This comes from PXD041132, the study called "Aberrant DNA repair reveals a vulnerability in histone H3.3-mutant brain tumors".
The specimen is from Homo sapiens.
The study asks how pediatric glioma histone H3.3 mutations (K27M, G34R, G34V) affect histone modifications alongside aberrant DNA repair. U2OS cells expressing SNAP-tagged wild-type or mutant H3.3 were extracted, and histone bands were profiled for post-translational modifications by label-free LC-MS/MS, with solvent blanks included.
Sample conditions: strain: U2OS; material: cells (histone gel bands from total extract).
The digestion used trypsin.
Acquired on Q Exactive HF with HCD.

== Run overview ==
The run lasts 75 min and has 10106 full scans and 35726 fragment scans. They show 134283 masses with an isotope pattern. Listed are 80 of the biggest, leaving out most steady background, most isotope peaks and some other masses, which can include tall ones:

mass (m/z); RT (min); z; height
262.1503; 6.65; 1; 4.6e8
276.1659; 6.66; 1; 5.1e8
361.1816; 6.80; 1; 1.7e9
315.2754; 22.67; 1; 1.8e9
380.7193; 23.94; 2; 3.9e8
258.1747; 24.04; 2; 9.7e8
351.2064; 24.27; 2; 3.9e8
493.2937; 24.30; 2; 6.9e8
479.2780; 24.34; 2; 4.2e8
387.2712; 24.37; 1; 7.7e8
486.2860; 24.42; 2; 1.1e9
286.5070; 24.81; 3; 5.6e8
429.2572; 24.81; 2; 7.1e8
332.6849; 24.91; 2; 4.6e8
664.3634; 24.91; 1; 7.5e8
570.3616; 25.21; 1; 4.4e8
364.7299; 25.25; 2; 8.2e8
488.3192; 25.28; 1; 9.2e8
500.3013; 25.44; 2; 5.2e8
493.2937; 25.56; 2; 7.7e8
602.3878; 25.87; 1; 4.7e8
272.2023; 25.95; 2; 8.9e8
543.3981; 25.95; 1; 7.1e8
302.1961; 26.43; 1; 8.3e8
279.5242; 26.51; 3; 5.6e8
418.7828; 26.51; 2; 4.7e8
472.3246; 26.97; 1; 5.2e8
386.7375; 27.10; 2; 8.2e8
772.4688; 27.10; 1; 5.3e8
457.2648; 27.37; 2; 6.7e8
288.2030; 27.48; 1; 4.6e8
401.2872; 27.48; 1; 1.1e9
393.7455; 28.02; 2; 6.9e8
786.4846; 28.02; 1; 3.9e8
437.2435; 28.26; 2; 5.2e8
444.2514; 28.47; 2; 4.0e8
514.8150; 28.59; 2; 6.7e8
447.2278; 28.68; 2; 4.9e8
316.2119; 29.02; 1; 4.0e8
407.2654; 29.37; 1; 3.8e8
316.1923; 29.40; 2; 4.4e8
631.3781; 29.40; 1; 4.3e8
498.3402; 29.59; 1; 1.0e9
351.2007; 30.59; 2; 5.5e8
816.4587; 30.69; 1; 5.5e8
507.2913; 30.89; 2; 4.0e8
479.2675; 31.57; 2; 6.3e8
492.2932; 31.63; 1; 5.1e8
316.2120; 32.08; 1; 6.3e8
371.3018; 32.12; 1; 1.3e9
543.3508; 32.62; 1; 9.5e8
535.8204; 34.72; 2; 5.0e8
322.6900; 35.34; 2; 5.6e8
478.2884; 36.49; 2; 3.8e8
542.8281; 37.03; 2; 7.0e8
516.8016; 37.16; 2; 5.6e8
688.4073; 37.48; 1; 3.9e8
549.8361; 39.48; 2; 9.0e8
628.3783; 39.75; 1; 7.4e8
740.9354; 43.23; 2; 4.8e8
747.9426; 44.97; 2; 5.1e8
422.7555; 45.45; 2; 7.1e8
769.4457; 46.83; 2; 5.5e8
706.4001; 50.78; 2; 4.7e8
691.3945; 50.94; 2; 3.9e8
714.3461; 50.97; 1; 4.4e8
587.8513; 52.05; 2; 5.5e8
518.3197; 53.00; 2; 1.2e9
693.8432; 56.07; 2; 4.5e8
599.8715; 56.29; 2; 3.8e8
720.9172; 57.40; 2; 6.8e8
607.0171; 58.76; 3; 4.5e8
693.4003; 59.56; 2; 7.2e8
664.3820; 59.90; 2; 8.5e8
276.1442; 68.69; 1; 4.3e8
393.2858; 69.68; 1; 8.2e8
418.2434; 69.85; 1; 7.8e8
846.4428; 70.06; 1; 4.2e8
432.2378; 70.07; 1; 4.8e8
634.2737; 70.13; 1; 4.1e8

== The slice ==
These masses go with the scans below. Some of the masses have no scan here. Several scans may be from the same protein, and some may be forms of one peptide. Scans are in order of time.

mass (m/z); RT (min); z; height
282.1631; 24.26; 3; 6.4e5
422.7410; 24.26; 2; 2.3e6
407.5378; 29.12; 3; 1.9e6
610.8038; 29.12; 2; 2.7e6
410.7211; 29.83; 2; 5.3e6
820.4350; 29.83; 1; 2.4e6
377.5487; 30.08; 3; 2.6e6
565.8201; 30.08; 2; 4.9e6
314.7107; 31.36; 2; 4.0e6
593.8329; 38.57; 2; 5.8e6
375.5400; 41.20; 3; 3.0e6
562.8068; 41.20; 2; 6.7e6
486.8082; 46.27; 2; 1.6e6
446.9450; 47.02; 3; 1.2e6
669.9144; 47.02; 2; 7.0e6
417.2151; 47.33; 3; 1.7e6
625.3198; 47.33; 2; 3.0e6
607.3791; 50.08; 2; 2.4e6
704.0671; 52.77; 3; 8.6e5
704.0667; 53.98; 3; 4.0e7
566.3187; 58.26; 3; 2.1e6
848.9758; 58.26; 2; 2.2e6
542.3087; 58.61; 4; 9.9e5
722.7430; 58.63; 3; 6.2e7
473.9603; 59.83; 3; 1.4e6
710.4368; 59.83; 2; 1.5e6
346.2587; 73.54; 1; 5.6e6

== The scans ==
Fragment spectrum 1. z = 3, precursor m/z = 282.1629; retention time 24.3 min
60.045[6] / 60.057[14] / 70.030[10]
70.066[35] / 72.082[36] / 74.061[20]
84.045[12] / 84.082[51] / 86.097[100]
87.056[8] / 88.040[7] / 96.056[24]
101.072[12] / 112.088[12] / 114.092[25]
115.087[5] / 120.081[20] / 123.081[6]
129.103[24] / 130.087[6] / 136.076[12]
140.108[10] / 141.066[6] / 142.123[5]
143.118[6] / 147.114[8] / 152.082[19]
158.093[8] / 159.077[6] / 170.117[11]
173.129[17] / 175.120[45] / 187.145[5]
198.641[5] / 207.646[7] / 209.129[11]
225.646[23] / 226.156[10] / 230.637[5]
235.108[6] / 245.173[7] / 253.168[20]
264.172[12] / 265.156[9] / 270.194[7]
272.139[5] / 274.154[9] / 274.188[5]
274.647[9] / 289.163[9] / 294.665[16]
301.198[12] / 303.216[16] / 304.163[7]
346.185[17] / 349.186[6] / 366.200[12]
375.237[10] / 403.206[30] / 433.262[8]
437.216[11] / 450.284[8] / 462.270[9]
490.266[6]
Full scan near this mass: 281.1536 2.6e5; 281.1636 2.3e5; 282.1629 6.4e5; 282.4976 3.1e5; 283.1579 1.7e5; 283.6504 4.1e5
Peptide call: LRATGGNR
Confidence: 0.99
From: Small ribosomal subunit protein uS11 (RPS14, P62263)
Identified fragments:
74.06: T immonium
86.10: L/I immonium
87.06: N immonium
112.09: R-NH3 immonium
158.09: y1-NH3
175.12: y1
253.17: b2-NH3
270.19: b2
272.14: y2-NH3
289.16: y2
346.19: y3
366.20: y7++
403.21: y4

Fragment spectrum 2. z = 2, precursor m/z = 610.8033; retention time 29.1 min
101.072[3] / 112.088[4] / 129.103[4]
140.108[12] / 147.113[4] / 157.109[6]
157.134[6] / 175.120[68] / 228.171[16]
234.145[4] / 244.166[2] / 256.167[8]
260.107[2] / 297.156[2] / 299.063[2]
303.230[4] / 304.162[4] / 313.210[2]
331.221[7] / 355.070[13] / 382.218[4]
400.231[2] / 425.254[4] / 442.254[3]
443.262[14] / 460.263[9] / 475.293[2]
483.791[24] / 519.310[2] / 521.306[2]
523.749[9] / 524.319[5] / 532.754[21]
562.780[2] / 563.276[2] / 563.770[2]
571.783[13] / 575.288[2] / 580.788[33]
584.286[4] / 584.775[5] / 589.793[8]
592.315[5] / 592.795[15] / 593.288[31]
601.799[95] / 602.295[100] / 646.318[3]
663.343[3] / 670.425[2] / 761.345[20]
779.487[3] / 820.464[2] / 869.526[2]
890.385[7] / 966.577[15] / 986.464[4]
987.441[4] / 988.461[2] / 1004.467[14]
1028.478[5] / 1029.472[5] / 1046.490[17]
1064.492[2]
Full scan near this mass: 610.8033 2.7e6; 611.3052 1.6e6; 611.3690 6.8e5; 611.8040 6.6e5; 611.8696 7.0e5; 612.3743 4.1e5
Peptide call: QMMVRDERR
Confidence: 0.95
From: Calumenin (CALU, O43852)
Identified fragments:
101.07: a1
112.09: R-NH3 immonium
157.11: y1-H2O
175.12: y1
260.11: b2
313.21: y2-H2O
331.22: y2
442.25: y3-H2O
460.26: y3
523.75: b8++
575.29: y4
601.80: prec-H2O++
602.30: prec-NH3++
646.32: b5
761.35: b6
890.39: b7
1028.48: b8-H2O
1029.47: b8-NH3
1046.49: b8

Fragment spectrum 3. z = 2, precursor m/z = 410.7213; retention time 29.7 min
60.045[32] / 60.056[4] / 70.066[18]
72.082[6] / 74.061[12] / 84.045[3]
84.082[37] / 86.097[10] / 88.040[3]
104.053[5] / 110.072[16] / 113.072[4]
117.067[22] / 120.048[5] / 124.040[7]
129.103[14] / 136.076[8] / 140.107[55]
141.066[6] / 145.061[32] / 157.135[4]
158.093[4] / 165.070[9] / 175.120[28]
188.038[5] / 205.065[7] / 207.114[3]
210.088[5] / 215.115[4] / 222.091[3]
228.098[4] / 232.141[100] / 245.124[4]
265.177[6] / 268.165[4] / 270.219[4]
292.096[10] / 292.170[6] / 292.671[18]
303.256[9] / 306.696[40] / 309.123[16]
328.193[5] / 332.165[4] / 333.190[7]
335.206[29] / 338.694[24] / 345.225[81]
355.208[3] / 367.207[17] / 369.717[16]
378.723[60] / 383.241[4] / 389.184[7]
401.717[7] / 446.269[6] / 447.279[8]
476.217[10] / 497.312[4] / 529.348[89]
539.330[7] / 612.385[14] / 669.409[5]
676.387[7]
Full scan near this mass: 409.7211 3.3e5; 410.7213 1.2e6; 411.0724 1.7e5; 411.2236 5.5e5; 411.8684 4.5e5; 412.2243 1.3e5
Peptide call: SGM(ox)K(prop)IGR
Confidence: 0.90
From: Small ribosomal subunit protein uS11 (RPS14, P62263)
Identified fragments:
60.05: a1
86.10: L/I immonium
104.05: M immonium
117.07: a2
145.06: b2
158.09: y1-NH3
175.12: y1
205.07: int GM(ox)
215.12: y2-NH3
228.10: b3-CH4SO
232.14: y2
265.18: y4++
292.10: b3
306.70: y5-CH4SO++
332.17: int M(ox)K(prop)
335.21: y6-CH4SO++
338.69: y5++
345.23: y3
367.21: y6++
378.72: prec-CH4SO++
389.18: int GM(ox)K(prop)
401.72: prec-H2O++
476.22: b4
529.35: y4
612.39: y5-CH4SO
669.41: y6-CH4SO
676.39: y5

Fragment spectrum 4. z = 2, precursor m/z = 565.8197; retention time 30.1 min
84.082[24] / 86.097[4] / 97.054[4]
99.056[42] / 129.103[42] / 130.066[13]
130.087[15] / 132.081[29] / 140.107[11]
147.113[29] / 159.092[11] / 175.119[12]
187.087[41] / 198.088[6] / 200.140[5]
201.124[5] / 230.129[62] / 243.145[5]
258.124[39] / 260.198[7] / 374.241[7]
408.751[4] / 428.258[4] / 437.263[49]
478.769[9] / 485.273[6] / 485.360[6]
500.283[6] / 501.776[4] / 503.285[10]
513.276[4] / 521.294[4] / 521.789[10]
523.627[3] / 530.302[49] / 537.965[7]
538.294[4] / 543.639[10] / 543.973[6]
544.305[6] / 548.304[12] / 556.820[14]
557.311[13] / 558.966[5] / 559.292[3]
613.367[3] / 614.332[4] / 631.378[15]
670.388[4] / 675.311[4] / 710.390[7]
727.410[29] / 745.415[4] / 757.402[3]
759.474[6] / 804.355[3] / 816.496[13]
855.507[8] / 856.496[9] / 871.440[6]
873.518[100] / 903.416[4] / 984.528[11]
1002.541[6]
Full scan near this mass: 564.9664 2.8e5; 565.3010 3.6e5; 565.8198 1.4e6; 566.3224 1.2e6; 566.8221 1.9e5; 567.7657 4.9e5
Peptide call: AWGGKKENLK
Confidence: 0.99
From: Fructose-bisphosphate aldolase A (ALDOA, P04075)
Identified fragments:
84.08: K-NH3 immonium
86.10: L/I immonium
129.10: y1-H2O
130.09: y1-NH3
147.11: y1
159.09: W immonium
230.13: a2
243.15: int GGK
258.12: b2
260.20: y2
374.24: y3
408.75: y7++
428.26: y8-H2O++
437.26: y8++
485.27: y4-H2O
500.28: int KKEN
503.29: y4
521.29: y9-H2O++
521.79: y9-NH3++
530.30: y9++
556.82: prec-H2O++
557.31: prec-NH3++
613.37: y5-H2O
631.38: y5
757.40: b7
759.47: y6
816.50: y7
855.51: y8-H2O
856.50: y8-NH3
871.44: b8
873.52: y8
984.53: b9

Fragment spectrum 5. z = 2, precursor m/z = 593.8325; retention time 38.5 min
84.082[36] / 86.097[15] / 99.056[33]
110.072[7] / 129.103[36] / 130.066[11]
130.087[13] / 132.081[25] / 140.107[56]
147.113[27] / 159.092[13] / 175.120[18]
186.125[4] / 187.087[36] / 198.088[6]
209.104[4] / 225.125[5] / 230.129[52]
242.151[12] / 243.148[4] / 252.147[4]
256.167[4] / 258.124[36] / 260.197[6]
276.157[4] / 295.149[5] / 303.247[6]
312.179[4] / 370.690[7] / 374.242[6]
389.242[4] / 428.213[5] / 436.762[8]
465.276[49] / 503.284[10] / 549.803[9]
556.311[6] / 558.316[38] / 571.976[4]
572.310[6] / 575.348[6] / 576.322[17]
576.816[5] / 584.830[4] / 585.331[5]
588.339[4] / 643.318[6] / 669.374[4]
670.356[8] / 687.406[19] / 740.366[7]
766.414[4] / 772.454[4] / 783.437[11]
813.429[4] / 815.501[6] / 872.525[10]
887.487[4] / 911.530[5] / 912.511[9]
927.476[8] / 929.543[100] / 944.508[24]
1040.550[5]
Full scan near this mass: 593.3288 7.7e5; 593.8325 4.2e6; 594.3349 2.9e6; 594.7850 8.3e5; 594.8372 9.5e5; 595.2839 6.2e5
Against scan 4, the neutral mass is about 56.03 Da heavier. The peaks in common include that scan's b2, y1, y2, y3 and y4. Moved by the same mass: that scan's b7 to 813.43, b8 to 927.48, b9 to 1040.55, y5 to 687.41, y6 to 815.50.
Peptide call: AWGGKK(prop)ENLK
Confidence: 0.90
From: Fructose-bisphosphate aldolase A (ALDOA, P04075)
Identified fragments:
84.08: K-NH3 immonium
86.10: L/I immonium
129.10: y1-H2O
130.09: y1-NH3
147.11: y1
159.09: W immonium
186.13: int GK
230.13: a2
243.15: int GGK
258.12: b2
260.20: y2
374.24: y3
428.21: int K(prop)EN
436.76: y7++
465.28: y8++
503.28: y4
549.80: y9-NH3++
556.31: int KK(prop)EN
558.32: y9++
584.83: prec-H2O++
585.33: prec-H2O++ iso1
687.41: y5
813.43: b7
815.50: y6
872.53: y7
911.53: y8-H2O
912.51: y8-NH3
927.48: b8
929.54: y8
1040.55: b9

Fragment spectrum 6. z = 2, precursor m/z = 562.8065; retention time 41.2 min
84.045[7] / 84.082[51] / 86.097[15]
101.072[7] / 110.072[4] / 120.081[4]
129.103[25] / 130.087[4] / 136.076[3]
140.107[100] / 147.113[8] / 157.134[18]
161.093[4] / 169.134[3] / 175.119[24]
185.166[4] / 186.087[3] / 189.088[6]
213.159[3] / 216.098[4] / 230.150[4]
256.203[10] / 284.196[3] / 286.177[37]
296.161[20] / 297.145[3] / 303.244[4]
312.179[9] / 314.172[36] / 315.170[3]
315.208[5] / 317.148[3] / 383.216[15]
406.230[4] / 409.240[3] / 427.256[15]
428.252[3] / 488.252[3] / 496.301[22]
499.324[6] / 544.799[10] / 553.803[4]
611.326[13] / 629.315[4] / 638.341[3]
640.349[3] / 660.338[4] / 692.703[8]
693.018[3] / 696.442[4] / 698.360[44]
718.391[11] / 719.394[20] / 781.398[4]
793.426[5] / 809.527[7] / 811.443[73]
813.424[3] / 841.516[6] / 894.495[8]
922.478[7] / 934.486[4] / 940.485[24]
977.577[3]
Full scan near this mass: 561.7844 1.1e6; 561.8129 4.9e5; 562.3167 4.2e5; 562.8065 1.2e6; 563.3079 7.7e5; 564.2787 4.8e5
Peptide call: K(prop)ELSDIAHR
Confidence: 0.90
From: Fructose-bisphosphate aldolase A (ALDOA, P04075)
Identified fragments:
84.05: E-H2O immonium
86.10: L/I immonium
110.07: H immonium
157.13: a1
175.12: y1
286.18: a2
296.16: b2-H2O
297.15: b2-NH3
312.18: y2
314.17: b2
383.22: y3
406.23: y7++
427.26: b3
496.30: y4
553.80: prec-H2O++
611.33: y5
629.32: b5
698.36: y6
793.43: y7-H2O
811.44: y7
922.48: y8-H2O
940.49: y8

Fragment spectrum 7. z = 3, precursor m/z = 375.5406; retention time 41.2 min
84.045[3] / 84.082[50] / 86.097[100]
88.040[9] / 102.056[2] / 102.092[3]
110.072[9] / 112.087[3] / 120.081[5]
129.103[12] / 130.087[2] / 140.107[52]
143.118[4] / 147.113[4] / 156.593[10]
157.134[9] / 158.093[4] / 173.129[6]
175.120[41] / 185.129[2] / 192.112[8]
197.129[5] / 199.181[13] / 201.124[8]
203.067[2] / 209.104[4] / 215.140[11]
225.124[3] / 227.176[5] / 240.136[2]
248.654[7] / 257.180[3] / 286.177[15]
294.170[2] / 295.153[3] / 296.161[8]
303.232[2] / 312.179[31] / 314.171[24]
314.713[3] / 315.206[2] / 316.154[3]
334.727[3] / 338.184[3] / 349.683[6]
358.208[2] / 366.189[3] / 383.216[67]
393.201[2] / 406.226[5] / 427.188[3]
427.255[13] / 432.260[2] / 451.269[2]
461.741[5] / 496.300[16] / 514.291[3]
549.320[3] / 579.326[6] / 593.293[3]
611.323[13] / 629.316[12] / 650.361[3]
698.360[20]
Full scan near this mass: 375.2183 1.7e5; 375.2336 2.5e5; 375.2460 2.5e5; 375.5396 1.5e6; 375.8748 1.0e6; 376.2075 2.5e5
Peptide call: (prop)-KELSDIAHR
Confidence: 0.45
Alternative assignments: K(prop)ELSDIAHR [0.40]
Too few site-determining ions to place the modification firmly.
From: Fructose-bisphosphate aldolase A (ALDOA, P04075)
Identified fragments for the leading candidate:
84.05: E-H2O immonium
84.08: K-NH3 immonium
86.10: L/I immonium
88.04: D immonium
102.06: E immonium
110.07: H immonium
112.09: R-NH3 immonium
156.59: y2++
157.13: a1
158.09: y1-NH3
173.13: int LS-CO
175.12: y1
185.13: b1
192.11: y3++
201.12: int LS
203.07: int SD
209.10: int AH
248.65: y4++
286.18: a2
294.17: y2-H2O
295.15: y2-NH3
296.16: b2-H2O
312.18: y2
314.17: b2
316.15: int LSD
349.68: y6++
366.19: y3-NH3
383.22: y3
406.23: y7++
427.26: b3
461.74: y8-H2O++
496.30: y4
514.29: b4
611.32: y5
629.32: b5
698.36: y6

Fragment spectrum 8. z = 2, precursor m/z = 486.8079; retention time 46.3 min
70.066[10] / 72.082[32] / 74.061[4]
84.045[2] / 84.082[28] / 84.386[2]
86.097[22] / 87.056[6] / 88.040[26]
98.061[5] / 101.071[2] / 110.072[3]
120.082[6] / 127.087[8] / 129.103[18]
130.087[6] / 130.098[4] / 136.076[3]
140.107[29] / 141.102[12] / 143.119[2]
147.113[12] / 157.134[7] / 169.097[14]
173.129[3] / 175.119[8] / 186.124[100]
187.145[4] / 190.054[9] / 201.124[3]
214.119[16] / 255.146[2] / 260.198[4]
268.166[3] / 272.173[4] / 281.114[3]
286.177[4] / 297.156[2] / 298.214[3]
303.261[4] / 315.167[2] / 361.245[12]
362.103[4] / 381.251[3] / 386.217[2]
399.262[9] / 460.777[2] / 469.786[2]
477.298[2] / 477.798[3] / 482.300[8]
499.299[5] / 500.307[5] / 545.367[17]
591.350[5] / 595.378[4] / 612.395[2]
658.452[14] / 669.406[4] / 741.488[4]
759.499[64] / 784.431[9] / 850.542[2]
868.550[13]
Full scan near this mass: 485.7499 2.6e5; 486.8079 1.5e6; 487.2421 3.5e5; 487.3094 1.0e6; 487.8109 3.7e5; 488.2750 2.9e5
Peptide call: NVTLK(prop)TIK
Confidence: 0.90
From: Nucleosome assembly protein 1-like 1 (NAP1L1, P55209) (or a close relative)
Identified fragments:
72.08: V immonium
74.06: T immonium
84.08: K-NH3 immonium
86.10: L/I immonium
87.06: a1
129.10: y1-H2O
130.09: y1-NH3
147.11: y1
173.13: int VT-CO
186.12: a2
201.12: int VT
214.12: b2
260.20: y2
268.17: int K(prop)T-H2O
286.18: int K(prop)T
297.16: b3-H2O
298.21: int LK(prop)
315.17: b3
361.25: y3
381.25: int TLK(prop)-H2O
399.26: int TLK(prop)
500.31: int TLK(prop)T
545.37: y4
658.45: y5
741.49: y6-H2O
759.50: y6

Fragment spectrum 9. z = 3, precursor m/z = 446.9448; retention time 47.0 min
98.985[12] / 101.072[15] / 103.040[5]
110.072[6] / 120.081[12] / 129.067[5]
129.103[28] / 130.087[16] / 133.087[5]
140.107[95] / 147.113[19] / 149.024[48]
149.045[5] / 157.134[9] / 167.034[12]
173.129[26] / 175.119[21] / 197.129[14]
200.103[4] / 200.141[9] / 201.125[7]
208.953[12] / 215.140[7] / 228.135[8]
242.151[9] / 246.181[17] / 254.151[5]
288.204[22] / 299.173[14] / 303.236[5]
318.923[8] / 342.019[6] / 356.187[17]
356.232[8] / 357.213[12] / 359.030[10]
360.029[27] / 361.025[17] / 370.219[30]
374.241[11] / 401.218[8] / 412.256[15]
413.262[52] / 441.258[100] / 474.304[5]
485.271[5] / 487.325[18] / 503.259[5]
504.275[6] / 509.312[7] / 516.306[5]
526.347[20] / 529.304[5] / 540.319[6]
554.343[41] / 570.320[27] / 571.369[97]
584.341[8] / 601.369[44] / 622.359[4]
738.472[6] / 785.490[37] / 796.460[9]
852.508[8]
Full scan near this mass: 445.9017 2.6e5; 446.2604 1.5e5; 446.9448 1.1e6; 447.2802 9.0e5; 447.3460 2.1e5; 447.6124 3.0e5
Peptide call: RVNALK(prop)NLQVK
Confidence: 0.90
From: Nucleosome assembly protein 1-like 1 (NAP1L1, P55209)
Identified fragments:
101.07: Q immonium
129.10: y1-H2O
130.09: y1-NH3
147.11: y1
246.18: y2
299.17: int NAL
356.23: y3-H2O
357.21: y3-NH3
370.22: b3
374.24: y3
412.26: int LK(prop)N
413.26: a4
441.26: b4
487.33: y4
526.35: a5
540.32: int K(prop)NLQ
554.34: b5
584.34: y5-NH3
601.37: y5
785.49: y6
852.51: b7

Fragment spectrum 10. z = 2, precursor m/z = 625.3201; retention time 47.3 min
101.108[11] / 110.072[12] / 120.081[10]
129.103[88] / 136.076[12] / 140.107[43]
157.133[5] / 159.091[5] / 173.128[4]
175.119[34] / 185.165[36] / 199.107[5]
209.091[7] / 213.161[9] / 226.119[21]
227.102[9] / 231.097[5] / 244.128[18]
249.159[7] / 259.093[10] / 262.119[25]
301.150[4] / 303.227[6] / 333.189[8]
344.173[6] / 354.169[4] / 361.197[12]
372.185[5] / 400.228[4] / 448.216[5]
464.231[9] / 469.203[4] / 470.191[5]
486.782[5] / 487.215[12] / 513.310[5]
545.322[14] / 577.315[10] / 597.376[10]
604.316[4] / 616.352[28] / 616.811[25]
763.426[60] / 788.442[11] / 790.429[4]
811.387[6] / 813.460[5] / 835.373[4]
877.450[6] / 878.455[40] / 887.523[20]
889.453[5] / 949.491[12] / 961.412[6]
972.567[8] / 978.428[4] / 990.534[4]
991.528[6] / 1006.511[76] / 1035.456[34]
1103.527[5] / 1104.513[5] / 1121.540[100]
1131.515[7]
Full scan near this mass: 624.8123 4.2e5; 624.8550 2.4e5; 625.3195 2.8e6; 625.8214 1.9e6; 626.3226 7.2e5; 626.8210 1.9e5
Peptide call: KDGADFAK(prop)WR
Confidence: 0.90
From: Fructose-bisphosphate aldolase A (ALDOA, P04075) (or a close relative)
Identified fragments:
101.11: a1
120.08: F immonium
159.09: W immonium
175.12: y1
226.12: b2-H2O
227.10: b2-NH3
244.13: b2
301.15: b3
344.17: y2-NH3
361.20: y2
372.19: b4
469.20: b5-H2O
470.19: b5-NH3
487.22: b5
545.32: y3
616.35: y4
616.81: prec-NH3++
763.43: y5
878.46: y6
889.45: b8
949.49: y7
1006.51: y8
1103.53: y9-H2O
1104.51: y9-NH3
1121.54: y9

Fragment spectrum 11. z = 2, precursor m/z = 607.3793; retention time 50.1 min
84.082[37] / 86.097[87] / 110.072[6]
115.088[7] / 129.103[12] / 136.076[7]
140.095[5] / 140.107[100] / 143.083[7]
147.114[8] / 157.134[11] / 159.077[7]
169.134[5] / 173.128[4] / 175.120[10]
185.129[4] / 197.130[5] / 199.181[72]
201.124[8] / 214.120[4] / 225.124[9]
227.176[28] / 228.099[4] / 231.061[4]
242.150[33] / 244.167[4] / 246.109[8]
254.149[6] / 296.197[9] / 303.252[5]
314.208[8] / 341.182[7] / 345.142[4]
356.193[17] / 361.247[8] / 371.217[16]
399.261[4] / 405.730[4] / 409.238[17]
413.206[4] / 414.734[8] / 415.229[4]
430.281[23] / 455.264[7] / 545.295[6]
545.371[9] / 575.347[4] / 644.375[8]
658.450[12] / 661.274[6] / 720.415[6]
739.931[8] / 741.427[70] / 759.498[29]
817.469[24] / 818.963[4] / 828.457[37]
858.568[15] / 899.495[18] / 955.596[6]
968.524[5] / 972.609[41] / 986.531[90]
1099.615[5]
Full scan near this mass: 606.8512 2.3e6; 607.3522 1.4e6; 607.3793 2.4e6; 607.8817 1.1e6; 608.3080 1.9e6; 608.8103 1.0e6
Against scan 8, the neutral mass is about 241.14 Da heavier. Shared peaks include that scan's y1, y3, y4, y5 and y6. Shifted by that mass: that scan's b2 to 455.26 (b4 here).
Peptide call: GK(prop)NVTLK(prop)TIK
Confidence: 0.90
From: Nucleosome assembly protein 1-like 1 (NAP1L1, P55209) (or a close relative)
Identified fragments:
84.08: K-NH3 immonium
86.10: L/I immonium
129.10: y1-H2O
147.11: y1
225.12: b2-NH3
242.15: b2
296.20: int VTL-H2O
314.21: int VTL
356.19: b3
361.25: y3
399.26: int TLK(prop)
455.26: b4
545.37: y4
658.45: y5
759.50: y6
858.57: y7
972.61: y8

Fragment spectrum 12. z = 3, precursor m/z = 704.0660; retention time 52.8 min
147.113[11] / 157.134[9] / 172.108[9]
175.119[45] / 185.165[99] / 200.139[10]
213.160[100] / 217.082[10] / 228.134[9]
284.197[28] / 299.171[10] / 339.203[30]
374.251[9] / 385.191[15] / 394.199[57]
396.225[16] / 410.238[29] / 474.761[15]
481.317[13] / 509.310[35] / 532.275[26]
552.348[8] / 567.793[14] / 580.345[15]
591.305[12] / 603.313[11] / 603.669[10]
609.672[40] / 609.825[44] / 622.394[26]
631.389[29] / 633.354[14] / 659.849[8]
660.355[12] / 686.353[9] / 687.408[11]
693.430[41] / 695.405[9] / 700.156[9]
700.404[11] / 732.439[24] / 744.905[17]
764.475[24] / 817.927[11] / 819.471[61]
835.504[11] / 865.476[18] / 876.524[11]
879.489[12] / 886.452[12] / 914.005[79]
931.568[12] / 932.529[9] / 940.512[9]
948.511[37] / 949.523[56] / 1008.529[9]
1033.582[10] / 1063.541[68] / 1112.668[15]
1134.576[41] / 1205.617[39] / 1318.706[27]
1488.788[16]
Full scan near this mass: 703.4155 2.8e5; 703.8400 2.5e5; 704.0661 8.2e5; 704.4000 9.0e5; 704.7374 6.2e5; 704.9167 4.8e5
Peptide call: IVAPGK(prop)GILAADESTGSIAKR
Confidence: 0.90
From: Fructose-bisphosphate aldolase A (ALDOA, P04075)
Identified fragments:
175.12: y1
185.17: a2
200.14: int AK
213.16: b2
217.08: int ES
284.20: b3
299.17: int GK(prop)G
339.20: int PGK(prop)
374.25: y3
396.23: int PGK(prop)G
410.24: y8++
474.76: y9++
509.31: int PGK(prop)GI
532.28: y10++
567.79: y11++
603.31: y12++
609.67: y18+++
622.39: b6
631.39: y6
633.35: y19+++
659.85: y13++
660.36: y13++ iso1
732.44: y7
744.91: y15++
819.47: y8
865.48: y17++
914.01: y18++
940.51: y19-H2O++
948.51: y9
949.52: y19++
1063.54: y10
1134.58: y11
1205.62: y12
1318.71: y13

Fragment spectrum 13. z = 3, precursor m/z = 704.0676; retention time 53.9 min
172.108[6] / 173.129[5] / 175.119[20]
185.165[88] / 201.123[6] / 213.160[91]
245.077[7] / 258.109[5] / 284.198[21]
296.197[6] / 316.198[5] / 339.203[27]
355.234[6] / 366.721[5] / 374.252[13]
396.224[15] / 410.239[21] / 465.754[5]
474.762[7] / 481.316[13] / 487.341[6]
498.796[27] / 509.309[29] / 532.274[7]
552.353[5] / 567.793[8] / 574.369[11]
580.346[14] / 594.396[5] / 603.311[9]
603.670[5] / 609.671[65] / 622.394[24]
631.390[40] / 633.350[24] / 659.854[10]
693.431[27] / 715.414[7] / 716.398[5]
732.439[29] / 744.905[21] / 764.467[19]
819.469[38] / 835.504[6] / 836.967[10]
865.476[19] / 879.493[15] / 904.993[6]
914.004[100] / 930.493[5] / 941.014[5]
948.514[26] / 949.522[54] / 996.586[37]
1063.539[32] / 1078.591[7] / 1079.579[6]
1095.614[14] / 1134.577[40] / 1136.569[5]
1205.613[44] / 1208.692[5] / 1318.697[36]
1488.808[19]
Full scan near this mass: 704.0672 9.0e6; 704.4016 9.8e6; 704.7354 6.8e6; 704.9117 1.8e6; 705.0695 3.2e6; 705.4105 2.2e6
Same precursor as scan 12. The peaks in common include that scan's y13, y13++, y15++, y17++, y18++, y18+++, y19++ and y19+++.
Peptide call: IVAPGK(prop)GILAADESTGSIAKR
Confidence: 0.90
From: Fructose-bisphosphate aldolase A (ALDOA, P04075)
Identified fragments:
173.13: int SI-CO
175.12: y1
185.17: a2
201.12: int SI
213.16: b2
245.08: int DE
258.11: int AAD
284.20: b3
316.20: y6++
339.20: int PGK(prop)
355.23: int K(prop)GI
366.72: y7++
374.25: y3
396.22: int PGK(prop)G
410.24: y8++
465.75: y9-H2O++
474.76: y9++
487.34: y4
509.31: int PGK(prop)GI
532.27: y10++
567.79: y11++
574.37: y5
594.40: a6
603.31: y12++
609.67: y18+++
622.39: b6
631.39: y6
633.35: y19+++
659.85: y13++
715.41: y7-NH3
716.40: y14++
732.44: y7
744.91: y15++
819.47: y8
836.97: y16++
865.48: y17++
904.99: y18-H2O++
914.00: y18++
941.01: y19-NH3++
948.51: y9
949.52: y19++
1063.54: y10
1134.58: y11
1205.61: y12
1318.70: y13
1488.81: y15

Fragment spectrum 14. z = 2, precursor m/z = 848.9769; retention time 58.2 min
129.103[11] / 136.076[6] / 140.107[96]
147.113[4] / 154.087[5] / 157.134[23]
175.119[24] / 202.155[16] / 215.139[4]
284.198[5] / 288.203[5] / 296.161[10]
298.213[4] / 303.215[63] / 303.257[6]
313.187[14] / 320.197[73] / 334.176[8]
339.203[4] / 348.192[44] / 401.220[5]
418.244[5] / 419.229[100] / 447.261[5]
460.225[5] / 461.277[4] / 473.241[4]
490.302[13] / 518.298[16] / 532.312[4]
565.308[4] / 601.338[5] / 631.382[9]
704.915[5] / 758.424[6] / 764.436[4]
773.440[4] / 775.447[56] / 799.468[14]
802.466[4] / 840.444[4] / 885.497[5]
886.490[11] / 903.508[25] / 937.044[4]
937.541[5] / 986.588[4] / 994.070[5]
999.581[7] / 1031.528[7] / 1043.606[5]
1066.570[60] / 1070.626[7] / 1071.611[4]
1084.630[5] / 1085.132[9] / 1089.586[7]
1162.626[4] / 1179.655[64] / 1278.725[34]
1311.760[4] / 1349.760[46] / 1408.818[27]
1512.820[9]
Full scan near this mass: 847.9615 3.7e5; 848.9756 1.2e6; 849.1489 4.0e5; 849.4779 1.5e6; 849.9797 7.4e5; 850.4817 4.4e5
Peptide call: K(prop)YAVLYQPLFDKR
Confidence: 0.90
From: Nucleosome assembly protein 1-like 1 (NAP1L1, P55209)
Identified fragments:
136.08: Y immonium
157.13: a1
175.12: y1
284.20: int AVL
303.22: y2
320.20: a2
334.18: int YAV
339.20: int QPL
348.19: b2
401.22: b3-H2O
418.24: y3
419.23: b3
447.26: int YAVL
473.24: int PLFD
490.30: a4
518.30: b4
565.31: y4
601.34: int PLFDK
631.38: b5
758.42: y6-NH3
775.45: y6
885.50: y7-H2O
903.51: y7
1066.57: y8
1162.63: y9-NH3
1179.66: y9
1278.73: y10
1349.76: y11
1512.82: y12

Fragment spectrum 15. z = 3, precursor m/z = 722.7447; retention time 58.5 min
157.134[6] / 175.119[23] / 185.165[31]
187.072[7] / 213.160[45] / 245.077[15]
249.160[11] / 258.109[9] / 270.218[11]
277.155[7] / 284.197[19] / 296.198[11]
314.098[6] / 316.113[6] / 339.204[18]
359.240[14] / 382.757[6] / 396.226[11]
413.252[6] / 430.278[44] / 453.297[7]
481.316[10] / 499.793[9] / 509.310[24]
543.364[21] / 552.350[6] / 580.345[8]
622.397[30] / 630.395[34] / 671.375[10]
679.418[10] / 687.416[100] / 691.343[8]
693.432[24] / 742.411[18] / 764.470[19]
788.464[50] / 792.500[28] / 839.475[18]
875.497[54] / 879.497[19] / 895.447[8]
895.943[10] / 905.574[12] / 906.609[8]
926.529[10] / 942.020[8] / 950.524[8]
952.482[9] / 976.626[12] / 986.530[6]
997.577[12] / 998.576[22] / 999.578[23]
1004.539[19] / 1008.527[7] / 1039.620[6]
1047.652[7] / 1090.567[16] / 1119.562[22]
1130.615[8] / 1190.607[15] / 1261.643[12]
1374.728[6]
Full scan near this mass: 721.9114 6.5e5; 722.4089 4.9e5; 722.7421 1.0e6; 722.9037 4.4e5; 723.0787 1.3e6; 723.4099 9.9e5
Relative to scan 13, the neutral mass is about 56.03 Da heavier. The peaks in common include scan 13's b2, b3, b6 and y1. Moved by the same mass: that scan's y3 to 430.28, y4 to 543.36, y5 to 630.40, y6 to 687.42, y7 to 788.46.
Peptide call: IVAPGK(prop)GILAADESTGSIAK(prop)R
Confidence: 0.90
From: Fructose-bisphosphate aldolase A (ALDOA, P04075)
Identified fragments:
175.12: y1
185.17: a2
187.07: int AD
213.16: b2
245.08: int DE
258.11: int AAD
284.20: b3
316.11: int ADE
339.20: int PGK(prop)
359.24: y2
396.23: int PGK(prop)G
413.25: y3-NH3
430.28: y3
453.30: b9++
509.31: int PGK(prop)GI
543.36: y4
622.40: b6
630.40: y5
679.42: b7
687.42: y6
788.46: y7
792.50: b8
875.50: y8
905.57: b9
942.02: y18++
976.63: b10
986.53: y9-H2O
1004.54: y9
1047.65: b11
1119.56: y10
1190.61: y11
1261.64: y12
1374.73: y13

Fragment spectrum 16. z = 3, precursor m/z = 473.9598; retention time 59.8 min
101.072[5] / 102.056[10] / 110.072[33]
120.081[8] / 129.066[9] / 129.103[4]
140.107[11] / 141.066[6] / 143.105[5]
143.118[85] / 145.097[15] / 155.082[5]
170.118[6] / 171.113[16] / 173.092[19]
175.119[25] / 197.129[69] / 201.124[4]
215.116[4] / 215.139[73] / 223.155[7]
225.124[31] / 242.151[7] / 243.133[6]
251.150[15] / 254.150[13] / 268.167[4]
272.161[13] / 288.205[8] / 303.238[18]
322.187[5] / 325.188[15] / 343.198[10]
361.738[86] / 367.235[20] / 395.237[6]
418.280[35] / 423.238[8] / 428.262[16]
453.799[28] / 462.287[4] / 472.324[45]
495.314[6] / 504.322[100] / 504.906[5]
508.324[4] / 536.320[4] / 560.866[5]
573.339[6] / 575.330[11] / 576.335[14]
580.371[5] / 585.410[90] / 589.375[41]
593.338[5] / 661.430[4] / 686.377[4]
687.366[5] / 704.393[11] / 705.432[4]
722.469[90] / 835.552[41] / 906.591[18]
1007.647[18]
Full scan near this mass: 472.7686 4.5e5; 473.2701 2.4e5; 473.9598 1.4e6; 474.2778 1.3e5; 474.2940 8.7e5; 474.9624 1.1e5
Peptide call: ELGITALHIK(prop)LR
Confidence: 0.90
From: Small ribosomal subunit protein uS11 (RPS14, P62263)
Identified fragments:
102.06: a1
110.07: H immonium
143.12: int LG-CO
145.10: int TA-CO
155.08: int TA-H2O
171.11: int LG
173.09: int TA
175.12: y1
215.14: a2
223.16: int LH-CO
225.12: b2-H2O
243.13: b2
251.15: int LH
272.16: a3
288.21: y2
322.19: int ALH
343.20: int GITA
361.74: y5++
418.28: y6++
423.24: int TALH
453.80: y7++
472.32: y3
495.31: y8-H2O++
504.32: y8++
560.87: y9++
580.37: y10-H2O++
585.41: y4
589.38: y10++
722.47: y5
835.55: y6
906.59: y7
1007.65: y8

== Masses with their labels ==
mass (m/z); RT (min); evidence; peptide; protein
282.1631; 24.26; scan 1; LRATGGNR; RPS14
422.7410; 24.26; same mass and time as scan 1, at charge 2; LRATGGNR; RPS14
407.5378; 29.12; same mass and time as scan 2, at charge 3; QMMVRDERR; CALU
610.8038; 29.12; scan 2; QMMVRDERR; CALU
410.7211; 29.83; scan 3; SGM(ox)K(prop)IGR; RPS14
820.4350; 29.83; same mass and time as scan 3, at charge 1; SGM(ox)K(prop)IGR; RPS14
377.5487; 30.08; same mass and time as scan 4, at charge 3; AWGGKKENLK; ALDOA
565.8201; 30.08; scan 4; AWGGKKENLK; ALDOA
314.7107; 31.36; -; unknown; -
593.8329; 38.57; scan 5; AWGGKK(prop)ENLK; ALDOA
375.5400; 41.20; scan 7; (prop)-KELSDIAHR (site uncertain); ALDOA
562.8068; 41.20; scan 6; K(prop)ELSDIAHR; ALDOA
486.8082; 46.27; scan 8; NVTLK(prop)TIK; NAP1L1 (or a close relative)
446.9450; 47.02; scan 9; RVNALK(prop)NLQVK; NAP1L1
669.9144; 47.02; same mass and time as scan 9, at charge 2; RVNALK(prop)NLQVK; NAP1L1
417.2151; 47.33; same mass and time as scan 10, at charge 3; KDGADFAK(prop)WR; ALDOA (or a close relative)
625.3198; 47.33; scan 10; KDGADFAK(prop)WR; ALDOA (or a close relative)
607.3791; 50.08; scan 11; GK(prop)NVTLK(prop)TIK; NAP1L1 (or a close relative)
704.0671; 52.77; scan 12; IVAPGK(prop)GILAADESTGSIAKR; ALDOA
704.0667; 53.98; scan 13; IVAPGK(prop)GILAADESTGSIAKR; ALDOA
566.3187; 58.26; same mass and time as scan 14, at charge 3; K(prop)YAVLYQPLFDKR; NAP1L1
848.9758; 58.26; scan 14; K(prop)YAVLYQPLFDKR; NAP1L1
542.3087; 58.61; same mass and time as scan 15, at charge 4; IVAPGK(prop)GILAADESTGSIAK(prop)R; ALDOA
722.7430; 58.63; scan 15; IVAPGK(prop)GILAADESTGSIAK(prop)R; ALDOA
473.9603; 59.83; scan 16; ELGITALHIK(prop)LR; RPS14
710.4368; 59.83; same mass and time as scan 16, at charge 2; ELGITALHIK(prop)LR; RPS14
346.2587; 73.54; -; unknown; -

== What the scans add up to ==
- Scans 1, 3 and 16: 3 peptides of Small ribosomal subunit protein uS11 (RPS14, P62263). These scans cover residues 87-104 and 122-128 of its 151 residues.
- Scans 4, 5, 6, 7, 10, 12, 13 and 15: 4 peptides of Fructose-bisphosphate aldolase A (ALDOA, P04075). These scans cover residues 14-43, 140-149 and 313-322 of its 364 residues. 1 of the peptides could also come from a close relative.
- Scans 8, 9, 11 and 14: 4 peptides of Nucleosome assembly protein 1-like 1 (NAP1L1, P55209). These scans cover residues 77-87, 105-117 and 265-274 of its 391 residues. 2 of the peptides could also come from a close relative.